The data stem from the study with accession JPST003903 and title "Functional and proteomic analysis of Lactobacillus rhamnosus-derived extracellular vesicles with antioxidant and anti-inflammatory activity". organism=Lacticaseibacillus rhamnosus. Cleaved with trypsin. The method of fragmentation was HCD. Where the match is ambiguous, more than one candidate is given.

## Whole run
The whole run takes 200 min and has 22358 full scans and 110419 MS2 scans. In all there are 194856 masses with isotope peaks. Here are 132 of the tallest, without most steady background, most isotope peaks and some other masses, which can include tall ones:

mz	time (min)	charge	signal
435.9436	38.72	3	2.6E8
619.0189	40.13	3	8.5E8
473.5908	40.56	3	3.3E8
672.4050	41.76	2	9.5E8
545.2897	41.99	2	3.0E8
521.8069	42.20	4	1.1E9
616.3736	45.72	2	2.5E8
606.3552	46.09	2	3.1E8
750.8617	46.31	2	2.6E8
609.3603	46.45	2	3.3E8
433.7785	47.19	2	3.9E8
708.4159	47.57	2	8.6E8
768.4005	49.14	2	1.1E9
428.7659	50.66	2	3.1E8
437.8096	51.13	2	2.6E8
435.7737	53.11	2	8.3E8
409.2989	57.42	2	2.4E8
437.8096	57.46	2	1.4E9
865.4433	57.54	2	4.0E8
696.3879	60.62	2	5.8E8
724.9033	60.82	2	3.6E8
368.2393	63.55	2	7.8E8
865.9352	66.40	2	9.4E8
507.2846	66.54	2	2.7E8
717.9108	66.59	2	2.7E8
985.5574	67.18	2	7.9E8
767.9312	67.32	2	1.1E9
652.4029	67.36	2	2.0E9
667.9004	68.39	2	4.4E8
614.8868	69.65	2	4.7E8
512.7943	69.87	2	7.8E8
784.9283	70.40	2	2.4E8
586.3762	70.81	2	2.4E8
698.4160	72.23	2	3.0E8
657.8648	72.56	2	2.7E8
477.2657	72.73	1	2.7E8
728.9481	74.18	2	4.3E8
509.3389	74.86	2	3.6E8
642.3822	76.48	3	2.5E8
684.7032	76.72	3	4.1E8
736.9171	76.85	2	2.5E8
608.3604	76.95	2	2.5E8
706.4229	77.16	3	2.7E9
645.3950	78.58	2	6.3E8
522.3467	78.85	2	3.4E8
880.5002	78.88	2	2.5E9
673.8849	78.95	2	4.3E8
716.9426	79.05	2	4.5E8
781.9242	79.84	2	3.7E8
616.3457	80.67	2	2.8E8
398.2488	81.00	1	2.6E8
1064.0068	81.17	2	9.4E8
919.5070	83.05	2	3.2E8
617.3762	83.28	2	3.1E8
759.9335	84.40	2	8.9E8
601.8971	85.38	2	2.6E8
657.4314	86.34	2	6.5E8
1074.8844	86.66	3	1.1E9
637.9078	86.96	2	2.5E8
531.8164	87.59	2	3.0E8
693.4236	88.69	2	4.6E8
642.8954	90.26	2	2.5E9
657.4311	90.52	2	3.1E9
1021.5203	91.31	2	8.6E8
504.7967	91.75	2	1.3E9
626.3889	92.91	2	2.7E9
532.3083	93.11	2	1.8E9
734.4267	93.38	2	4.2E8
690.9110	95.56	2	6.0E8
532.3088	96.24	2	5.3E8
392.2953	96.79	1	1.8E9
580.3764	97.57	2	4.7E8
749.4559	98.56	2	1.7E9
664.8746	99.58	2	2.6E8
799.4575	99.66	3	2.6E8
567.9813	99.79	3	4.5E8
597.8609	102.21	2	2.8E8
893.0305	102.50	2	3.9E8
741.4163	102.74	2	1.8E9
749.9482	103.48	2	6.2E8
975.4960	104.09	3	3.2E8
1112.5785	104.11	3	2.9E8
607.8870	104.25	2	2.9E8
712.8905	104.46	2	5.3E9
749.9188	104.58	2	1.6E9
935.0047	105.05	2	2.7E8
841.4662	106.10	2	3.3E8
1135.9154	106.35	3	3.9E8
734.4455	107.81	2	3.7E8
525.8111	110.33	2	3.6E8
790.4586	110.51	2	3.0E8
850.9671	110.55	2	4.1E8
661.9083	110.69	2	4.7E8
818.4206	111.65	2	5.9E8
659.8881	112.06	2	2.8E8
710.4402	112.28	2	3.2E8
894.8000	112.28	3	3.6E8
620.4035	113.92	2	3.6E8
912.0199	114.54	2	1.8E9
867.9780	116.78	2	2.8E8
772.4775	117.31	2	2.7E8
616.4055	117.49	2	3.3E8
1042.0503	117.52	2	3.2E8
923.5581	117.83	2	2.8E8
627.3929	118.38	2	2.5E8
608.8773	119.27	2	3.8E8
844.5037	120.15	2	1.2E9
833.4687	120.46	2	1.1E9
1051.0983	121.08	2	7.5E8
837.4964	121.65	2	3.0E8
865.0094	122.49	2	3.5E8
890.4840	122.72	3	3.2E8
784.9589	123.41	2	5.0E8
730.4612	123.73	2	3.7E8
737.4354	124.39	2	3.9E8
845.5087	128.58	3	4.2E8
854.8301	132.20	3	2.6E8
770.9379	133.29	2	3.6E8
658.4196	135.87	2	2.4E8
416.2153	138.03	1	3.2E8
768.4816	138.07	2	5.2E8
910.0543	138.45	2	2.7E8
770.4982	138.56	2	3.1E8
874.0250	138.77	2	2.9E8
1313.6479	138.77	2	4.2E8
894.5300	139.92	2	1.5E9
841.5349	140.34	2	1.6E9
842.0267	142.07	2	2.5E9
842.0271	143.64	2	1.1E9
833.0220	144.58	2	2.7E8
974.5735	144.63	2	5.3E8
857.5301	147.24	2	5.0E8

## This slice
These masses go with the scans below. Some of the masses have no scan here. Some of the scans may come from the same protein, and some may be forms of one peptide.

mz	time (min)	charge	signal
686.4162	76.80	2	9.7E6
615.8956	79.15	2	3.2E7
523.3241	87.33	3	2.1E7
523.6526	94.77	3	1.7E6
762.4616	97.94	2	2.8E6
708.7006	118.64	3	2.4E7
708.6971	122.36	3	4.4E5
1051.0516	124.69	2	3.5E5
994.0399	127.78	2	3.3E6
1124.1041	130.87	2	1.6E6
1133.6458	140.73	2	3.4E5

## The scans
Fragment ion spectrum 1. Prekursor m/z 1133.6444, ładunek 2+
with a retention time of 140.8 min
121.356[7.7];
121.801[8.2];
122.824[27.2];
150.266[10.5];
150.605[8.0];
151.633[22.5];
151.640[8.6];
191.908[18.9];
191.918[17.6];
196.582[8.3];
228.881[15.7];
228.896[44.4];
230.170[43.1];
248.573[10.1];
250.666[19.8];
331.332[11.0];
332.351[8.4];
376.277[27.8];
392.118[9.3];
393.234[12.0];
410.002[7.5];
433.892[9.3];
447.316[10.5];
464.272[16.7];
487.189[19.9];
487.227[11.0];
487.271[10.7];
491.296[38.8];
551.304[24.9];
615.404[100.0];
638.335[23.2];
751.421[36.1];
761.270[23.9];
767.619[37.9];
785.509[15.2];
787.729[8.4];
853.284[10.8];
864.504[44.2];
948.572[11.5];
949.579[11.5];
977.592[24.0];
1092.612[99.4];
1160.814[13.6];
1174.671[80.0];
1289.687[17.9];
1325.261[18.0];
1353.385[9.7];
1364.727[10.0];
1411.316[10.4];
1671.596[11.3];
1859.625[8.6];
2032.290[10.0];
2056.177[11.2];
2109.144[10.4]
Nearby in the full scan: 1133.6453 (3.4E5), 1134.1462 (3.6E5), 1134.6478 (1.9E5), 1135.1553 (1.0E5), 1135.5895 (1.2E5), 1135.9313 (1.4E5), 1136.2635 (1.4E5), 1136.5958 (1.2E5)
Top candidate: (tmt)-YASSILLDPEYGLPAAK(tmt)
Confidence in the match: 0.99
Matched peaks: {"intact tag": 230.17, "y1": 376.28, "b1": 393.23, "y2": 447.32, "b2": 464.27, "b3": 551.30, "y4": 615.40, "b4": 638.34, "b5": 751.42, "y6": 785.51, "b6": 864.50, "y7": 948.57, "y7+i": 949.58, "b7": 977.59, "b8": 1092.61, "y9": 1174.67, "y10": 1289.69}

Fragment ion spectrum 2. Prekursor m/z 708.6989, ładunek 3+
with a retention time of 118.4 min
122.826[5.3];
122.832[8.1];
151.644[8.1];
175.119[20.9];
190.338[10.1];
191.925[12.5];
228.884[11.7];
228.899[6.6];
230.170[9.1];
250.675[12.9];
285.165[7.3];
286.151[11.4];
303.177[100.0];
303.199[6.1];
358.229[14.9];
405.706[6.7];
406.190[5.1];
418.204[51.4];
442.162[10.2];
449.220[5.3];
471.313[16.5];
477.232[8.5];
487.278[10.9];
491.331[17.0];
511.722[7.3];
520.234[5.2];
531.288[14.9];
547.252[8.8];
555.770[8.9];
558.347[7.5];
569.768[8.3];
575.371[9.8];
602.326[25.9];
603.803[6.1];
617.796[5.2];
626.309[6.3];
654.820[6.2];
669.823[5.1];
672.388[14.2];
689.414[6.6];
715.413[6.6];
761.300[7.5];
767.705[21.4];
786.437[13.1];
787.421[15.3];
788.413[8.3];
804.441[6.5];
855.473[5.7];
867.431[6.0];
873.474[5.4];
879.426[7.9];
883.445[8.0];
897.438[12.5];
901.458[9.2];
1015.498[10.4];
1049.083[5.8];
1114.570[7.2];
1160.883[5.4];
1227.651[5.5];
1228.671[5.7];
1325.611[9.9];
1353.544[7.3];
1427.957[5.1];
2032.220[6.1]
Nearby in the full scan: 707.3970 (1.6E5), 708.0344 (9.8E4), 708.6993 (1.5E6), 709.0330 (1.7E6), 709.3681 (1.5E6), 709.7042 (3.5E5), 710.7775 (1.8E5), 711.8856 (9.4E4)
Top candidate: unknown

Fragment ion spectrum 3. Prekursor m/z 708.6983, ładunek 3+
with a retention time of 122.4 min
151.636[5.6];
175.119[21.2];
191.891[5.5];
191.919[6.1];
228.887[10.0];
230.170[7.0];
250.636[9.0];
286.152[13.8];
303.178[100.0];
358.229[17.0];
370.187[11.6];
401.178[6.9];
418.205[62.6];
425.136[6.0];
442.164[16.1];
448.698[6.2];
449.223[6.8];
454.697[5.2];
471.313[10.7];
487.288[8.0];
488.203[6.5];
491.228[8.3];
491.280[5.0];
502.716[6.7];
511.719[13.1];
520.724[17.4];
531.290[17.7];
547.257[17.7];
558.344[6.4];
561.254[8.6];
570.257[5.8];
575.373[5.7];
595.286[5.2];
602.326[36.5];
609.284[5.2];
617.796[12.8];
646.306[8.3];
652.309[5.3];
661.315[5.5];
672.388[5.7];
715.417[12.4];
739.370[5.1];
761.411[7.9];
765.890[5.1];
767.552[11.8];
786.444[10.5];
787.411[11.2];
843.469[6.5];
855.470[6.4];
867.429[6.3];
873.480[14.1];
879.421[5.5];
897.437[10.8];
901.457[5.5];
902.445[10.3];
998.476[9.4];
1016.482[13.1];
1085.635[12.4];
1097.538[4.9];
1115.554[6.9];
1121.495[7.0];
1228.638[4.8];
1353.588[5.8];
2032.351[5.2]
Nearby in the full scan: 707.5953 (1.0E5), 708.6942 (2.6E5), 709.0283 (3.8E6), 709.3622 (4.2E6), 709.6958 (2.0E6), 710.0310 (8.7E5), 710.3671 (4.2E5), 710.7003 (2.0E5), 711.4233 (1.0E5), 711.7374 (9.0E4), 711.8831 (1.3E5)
Top candidate: none found

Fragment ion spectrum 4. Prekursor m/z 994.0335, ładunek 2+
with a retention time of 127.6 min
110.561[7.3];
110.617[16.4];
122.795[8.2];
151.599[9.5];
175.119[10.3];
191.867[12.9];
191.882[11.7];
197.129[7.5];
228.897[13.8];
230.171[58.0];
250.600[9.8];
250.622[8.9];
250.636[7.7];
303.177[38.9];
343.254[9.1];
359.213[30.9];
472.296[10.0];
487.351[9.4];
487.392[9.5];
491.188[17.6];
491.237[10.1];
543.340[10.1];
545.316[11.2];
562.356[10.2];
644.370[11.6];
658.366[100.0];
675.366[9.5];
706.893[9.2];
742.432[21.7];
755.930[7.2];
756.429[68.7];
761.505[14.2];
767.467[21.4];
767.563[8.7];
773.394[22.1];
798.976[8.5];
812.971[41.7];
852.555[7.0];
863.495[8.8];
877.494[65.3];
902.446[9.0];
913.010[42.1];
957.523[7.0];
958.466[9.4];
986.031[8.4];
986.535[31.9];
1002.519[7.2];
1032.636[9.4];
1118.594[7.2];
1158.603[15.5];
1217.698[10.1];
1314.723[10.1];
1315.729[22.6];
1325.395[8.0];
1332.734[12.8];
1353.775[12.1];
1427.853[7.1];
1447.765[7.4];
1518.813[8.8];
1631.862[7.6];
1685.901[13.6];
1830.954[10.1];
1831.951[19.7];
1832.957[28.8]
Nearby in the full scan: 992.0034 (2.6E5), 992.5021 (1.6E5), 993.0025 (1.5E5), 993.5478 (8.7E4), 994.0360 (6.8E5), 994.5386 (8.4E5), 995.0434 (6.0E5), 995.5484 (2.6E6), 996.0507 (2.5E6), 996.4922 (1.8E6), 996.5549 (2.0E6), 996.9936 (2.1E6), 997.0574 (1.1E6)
Top candidate: (tmt)-LSDENNVISALAIDQR
Confidence in the match: 0.45
Matched peaks: {"y1": 175.12, "intact tag": 230.17, "y2": 303.18, "b1": 343.25, "b3": 545.32, "b6": 902.45}

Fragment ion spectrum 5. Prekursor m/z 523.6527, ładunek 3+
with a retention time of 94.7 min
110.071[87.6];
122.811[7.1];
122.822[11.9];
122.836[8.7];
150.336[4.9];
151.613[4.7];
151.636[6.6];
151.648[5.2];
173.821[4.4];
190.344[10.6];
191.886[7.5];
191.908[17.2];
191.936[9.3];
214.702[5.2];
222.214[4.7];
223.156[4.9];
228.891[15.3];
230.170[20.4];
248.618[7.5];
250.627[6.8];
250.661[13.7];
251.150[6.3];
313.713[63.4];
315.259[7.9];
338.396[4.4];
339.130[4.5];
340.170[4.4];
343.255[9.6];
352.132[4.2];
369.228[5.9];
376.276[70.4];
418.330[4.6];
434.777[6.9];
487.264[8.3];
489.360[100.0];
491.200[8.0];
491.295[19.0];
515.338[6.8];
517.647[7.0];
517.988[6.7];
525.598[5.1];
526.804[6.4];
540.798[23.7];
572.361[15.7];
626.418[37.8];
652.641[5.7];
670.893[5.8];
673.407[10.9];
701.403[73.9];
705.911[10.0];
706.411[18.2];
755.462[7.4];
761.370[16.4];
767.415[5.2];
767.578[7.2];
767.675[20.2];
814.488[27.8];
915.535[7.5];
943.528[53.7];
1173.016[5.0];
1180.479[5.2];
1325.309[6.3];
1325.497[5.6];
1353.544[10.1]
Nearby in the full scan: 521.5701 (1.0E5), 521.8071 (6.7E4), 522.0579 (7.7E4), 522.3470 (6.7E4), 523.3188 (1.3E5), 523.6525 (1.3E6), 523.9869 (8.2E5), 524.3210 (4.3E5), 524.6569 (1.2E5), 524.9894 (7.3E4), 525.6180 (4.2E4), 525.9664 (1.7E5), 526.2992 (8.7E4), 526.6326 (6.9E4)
Top candidate: (tmt)-LTAGQ(deam)LEHLK(tmt)
Confidence in the match: 0.99
Matched peaks: {"immonium H": 110.07, "internal HL-CO": 223.16, "intact tag": 230.17, "internal HL": 251.15, "y3(2+)": 313.71, "a1": 315.26, "b1": 343.26, "y4-H2O(2+)": 369.23, "y1": 376.28, "y5(2+)": 434.78, "y2": 489.36, "b3": 515.34, "prec-H2O(3+)": 517.65, "b8(2+)": 540.80, "b4": 572.36, "y3": 626.42, "a5": 673.41, "b5": 701.40, "y4": 755.46, "b6": 814.49, "a7": 915.54, "b7": 943.53}

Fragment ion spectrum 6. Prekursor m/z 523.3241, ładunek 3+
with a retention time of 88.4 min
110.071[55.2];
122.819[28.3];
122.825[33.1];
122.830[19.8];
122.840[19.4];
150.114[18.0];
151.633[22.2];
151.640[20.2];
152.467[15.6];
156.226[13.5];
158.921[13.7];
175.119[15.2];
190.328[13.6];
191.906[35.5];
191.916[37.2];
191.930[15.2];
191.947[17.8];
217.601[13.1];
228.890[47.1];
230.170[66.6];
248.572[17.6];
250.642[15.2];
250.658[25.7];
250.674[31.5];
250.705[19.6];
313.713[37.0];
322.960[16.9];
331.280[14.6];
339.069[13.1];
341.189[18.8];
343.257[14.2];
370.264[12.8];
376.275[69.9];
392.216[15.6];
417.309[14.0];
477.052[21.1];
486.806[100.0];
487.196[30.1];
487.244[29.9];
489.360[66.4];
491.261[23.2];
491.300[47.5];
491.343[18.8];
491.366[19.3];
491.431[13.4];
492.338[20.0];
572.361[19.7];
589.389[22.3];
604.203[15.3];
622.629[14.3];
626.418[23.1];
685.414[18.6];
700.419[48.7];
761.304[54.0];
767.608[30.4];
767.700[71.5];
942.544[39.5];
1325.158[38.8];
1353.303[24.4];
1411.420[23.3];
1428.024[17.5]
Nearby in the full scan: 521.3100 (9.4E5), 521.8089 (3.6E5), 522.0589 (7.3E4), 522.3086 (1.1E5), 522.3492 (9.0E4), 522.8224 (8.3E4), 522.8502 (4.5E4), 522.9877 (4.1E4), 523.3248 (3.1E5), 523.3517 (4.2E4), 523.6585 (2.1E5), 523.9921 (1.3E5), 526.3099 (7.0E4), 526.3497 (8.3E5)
Compared with scan 5, the neutral mass is about 0.99 Da lighter. Shared peaks include that scan's b1, b4, y1, y2, y3 and y3(2+). Moved by the same mass: scan 5's b5 to 700.42, b7 to 942.54.
Top candidate: (tmt)-LTAGQLEHLK(tmt)
Confidence in the match: 0.99
Matched peaks: {"immonium H": 110.07, "intact tag": 230.17, "y3(2+)": 313.71, "b1": 343.26, "y1": 376.28, "y2": 489.36, "b4": 572.36, "y3": 626.42, "b5": 700.42, "b7": 942.54}

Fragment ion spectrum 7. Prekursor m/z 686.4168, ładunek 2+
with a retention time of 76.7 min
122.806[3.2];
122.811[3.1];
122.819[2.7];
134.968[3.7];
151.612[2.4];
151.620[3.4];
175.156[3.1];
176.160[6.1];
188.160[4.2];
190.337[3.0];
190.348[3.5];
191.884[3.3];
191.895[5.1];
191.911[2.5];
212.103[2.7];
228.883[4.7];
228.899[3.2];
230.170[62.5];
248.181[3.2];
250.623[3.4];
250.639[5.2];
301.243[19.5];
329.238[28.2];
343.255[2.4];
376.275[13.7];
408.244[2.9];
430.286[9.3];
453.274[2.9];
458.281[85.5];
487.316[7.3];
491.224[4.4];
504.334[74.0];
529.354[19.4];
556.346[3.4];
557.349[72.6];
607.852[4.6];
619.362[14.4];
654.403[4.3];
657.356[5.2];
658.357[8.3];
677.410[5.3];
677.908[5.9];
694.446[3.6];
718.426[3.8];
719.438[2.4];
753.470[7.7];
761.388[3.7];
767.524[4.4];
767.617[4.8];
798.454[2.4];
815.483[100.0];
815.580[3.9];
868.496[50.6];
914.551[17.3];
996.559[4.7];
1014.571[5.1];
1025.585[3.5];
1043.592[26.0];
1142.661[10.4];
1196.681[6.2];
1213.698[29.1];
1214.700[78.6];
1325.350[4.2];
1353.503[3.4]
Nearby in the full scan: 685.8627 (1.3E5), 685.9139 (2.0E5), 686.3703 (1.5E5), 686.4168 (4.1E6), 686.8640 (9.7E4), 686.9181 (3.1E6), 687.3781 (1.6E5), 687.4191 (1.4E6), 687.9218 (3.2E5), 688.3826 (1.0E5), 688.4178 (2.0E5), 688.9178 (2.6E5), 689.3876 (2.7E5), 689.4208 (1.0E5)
Top candidate: (tmt)-VEVPVDQK(tmt)
Confidence in the match: 0.99
Matched peaks: {"intact tag": 230.17, "a1": 301.24, "b1": 329.24, "y1": 376.28, "y5(2+)": 408.24, "a2": 430.29, "b2": 458.28, "y2": 504.33, "a3": 529.35, "b3": 557.35, "y3": 619.36, "b4": 654.40, "prec-H2O(2+)": 677.41, "prec-NH3(2+)": 677.91, "y4": 718.43, "b5": 753.47, "y5-NH3": 798.45, "y5": 815.48, "b6": 868.50, "y6": 914.55, "b7": 996.56, "y7-H2O": 1025.59, "y7": 1043.59}

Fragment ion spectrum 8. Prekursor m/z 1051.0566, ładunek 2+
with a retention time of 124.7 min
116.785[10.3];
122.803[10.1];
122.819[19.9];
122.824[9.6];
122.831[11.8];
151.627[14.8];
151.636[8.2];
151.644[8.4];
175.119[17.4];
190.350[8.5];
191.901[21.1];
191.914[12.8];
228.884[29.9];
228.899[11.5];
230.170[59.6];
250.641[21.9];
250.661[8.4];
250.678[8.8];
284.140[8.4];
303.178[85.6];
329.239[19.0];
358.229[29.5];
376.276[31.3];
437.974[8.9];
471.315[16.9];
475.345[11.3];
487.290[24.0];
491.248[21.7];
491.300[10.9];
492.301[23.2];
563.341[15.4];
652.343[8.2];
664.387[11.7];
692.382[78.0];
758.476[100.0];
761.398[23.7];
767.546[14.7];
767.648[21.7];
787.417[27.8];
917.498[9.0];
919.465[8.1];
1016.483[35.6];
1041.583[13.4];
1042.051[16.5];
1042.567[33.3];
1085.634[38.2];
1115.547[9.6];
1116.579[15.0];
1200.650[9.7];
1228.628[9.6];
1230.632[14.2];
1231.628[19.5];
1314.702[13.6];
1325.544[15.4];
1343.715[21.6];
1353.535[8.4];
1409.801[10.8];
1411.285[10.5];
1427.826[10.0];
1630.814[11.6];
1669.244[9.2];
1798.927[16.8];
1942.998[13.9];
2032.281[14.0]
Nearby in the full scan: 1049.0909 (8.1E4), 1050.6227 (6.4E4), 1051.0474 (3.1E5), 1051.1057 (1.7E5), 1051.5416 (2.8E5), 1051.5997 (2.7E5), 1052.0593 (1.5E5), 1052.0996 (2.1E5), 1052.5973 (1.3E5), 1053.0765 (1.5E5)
Top candidate: (tmt)-QLSNDNN(deam)VISALAIDQR
Confidence in the match: 0.99
Matched peaks: {"y1": 175.12, "intact tag": 230.17, "y2": 303.18, "b1": 358.23, "b2": 471.32, "b5": 787.42, "b7": 1016.48, "prec-H2O(2+)": 1042.05, "y10": 1085.63, "b8": 1115.55, "y11": 1200.65, "b9": 1228.63, "y12": 1314.70, "y15": 1630.81, "b15": 1798.93}

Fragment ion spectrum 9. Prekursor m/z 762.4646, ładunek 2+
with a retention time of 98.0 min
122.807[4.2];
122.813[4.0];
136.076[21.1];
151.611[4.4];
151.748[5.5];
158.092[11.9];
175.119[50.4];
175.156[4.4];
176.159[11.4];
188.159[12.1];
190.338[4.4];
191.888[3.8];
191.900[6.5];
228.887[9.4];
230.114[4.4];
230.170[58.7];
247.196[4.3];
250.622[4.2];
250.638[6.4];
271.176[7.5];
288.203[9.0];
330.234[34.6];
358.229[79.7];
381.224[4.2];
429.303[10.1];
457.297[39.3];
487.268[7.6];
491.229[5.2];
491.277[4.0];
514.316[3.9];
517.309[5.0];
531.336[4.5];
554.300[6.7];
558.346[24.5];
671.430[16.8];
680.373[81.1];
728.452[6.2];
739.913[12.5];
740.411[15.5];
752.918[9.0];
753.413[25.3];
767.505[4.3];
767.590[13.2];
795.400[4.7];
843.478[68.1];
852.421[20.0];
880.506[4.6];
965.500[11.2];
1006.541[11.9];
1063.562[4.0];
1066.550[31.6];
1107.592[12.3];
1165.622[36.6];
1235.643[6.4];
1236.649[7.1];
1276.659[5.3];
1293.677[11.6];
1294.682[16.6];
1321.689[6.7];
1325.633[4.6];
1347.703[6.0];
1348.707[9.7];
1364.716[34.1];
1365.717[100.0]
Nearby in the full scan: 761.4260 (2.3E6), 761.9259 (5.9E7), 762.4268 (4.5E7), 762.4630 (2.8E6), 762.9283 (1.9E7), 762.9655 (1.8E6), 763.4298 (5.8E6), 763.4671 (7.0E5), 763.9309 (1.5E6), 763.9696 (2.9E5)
Top candidate: (tmt)-TVTLTAGQFK(tmt)
Confidence in the match: 0.60
Matched peaks: {"intact tag": 230.17, "b3": 531.34, "y6": 880.51}
Probable second peptide in the scan: (tmt)-QVTLGDYTQLR/2 at m/z 761.93, with y1 175.12, y2 288.20, b2 457.30, y4 517.31, b3 558.35, b4 671.43, y5 680.37, b5 728.45, y6 795.40, b6 843.48, y7 852.42, y8 965.50, b7 1006.54, y9 1066.55, b8 1107.59, y10 1165.62, b9 1235.64

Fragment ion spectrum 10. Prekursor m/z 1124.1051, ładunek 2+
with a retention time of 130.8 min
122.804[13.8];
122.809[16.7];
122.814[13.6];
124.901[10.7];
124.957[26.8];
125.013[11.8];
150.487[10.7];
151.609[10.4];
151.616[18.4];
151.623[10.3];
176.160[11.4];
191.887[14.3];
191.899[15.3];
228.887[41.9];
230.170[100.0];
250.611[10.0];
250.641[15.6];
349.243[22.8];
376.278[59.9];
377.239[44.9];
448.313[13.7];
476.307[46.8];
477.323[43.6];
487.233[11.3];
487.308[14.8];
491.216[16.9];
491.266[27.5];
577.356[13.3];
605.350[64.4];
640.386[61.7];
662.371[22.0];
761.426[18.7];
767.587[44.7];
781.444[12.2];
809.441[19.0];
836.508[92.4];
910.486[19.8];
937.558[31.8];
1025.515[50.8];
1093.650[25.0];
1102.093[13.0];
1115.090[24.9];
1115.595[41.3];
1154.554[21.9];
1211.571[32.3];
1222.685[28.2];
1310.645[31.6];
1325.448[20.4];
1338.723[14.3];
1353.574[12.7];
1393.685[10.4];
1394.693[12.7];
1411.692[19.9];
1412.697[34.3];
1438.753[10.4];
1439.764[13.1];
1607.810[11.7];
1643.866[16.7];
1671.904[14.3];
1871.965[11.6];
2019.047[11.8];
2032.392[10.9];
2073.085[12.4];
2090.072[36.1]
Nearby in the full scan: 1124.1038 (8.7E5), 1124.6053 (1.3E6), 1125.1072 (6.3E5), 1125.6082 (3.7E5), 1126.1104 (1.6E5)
Top candidate: (tmt)-FVEGFTDEGVTPVYTK(tmt)
Confidence in the match: 0.99
Matched peaks: {"intact tag": 230.17, "a1": 349.24, "y1": 376.28, "b1": 377.24, "a2": 448.31, "b2": 476.31, "y2": 477.32, "a3": 577.36, "b3": 605.35, "y3": 640.39, "b4": 662.37, "a5": 781.44, "b5": 809.44, "y5": 836.51, "b6": 910.49, "y6": 937.56, "b7": 1025.52, "y8": 1093.65, "prec-H2O(2+)": 1115.09, "prec-NH3(2+)": 1115.60, "b8": 1154.55, "b9": 1211.57, "y9": 1222.69, "b10": 1310.65, "b11-H2O": 1393.69, "b11-H2O+i": 1394.69, "b11": 1411.69, "y11": 1438.75, "y11+i": 1439.76, "b13": 1607.81}

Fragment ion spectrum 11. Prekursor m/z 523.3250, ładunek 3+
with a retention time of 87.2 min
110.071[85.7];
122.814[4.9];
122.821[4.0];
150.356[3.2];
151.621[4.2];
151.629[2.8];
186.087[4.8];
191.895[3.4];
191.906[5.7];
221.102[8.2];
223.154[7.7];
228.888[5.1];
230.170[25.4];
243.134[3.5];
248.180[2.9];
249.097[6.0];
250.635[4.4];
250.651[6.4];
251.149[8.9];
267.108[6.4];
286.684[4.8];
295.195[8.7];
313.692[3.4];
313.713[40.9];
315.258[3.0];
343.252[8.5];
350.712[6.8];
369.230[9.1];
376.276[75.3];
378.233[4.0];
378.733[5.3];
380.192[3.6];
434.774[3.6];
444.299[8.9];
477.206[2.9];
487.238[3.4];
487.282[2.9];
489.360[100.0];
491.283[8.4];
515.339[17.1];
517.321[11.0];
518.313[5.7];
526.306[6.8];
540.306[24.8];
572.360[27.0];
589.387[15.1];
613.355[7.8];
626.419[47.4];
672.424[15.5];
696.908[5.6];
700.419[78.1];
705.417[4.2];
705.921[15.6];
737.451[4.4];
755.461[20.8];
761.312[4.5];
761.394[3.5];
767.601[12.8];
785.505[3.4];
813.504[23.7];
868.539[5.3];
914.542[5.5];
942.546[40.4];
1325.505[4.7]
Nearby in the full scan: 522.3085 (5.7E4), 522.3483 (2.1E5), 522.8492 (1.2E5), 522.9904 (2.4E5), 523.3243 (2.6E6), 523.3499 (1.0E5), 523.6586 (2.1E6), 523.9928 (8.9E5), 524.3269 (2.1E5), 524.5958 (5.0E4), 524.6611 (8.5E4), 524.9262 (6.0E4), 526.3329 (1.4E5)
The same precursor as scan 6. The peaks in common include that scan's b1, b4, b5, b7, y1, y2, y3 and y3(2+).
Top candidate: (tmt)-LTAGQLEHLK(tmt)
Confidence in the match: 0.99
Matched peaks: {"immonium H": 110.07, "internal GQ": 186.09, "internal HL-CO": 223.15, "intact tag": 230.17, "internal LE": 243.13, "internal EH-H2O": 249.10, "internal HL": 251.15, "internal EH": 267.11, "y3(2+)": 313.71, "a1": 315.26, "b1": 343.25, "y4-H2O(2+)": 369.23, "y1": 376.28, "y4(2+)": 378.23, "internal LEH": 380.19, "y5(2+)": 434.77, "b2": 444.30, "y2": 489.36, "b3": 515.34, "prec-H2O(3+)": 517.32, "y7-H2O(2+)": 518.31, "b8(2+)": 540.31, "b4": 572.36, "y9(2+)": 613.36, "y3": 626.42, "a5": 672.42, "b5": 700.42, "y4-H2O": 737.45, "y4": 755.46, "a6": 785.51, "b6": 813.50, "y5": 868.54, "b7": 942.55}

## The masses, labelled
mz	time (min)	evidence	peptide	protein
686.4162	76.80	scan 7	(tmt)-VEVPVDQK(tmt)	a variant or close relative of lacD
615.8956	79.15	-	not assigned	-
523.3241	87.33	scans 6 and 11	(tmt)-LTAGQLEHLK(tmt)	lacD
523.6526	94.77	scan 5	(tmt)-LTAGQ(deam)LEHLK(tmt)	lacD
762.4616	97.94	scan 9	(tmt)-TVTLTAGQFK(tmt) (uncertain)	a variant or close relative of lacD, if the peptide is right
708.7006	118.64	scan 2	not assigned	-
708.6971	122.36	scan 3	not assigned	-
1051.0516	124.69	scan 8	(tmt)-QLSNDNN(deam)VISALAIDQR	lacD
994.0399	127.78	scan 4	(tmt)-LSDENNVISALAIDQR (only a guess)	a variant or close relative of lacD, if the peptide is right
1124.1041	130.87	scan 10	(tmt)-FVEGFTDEGVTPVYTK(tmt)	a variant or close relative of lacD
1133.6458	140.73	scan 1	(tmt)-YASSILLDPEYGLPAAK(tmt)	a variant or close relative of lacD

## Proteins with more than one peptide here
- Scans 1, 5, 6, 7, 8, 10 and 11: 5 peptides of Tagatose 1,6-diphosphate aldolase (lacD, A0A0E3CNA6) or of its close relatives. Scans 4 and 9 may belong here too.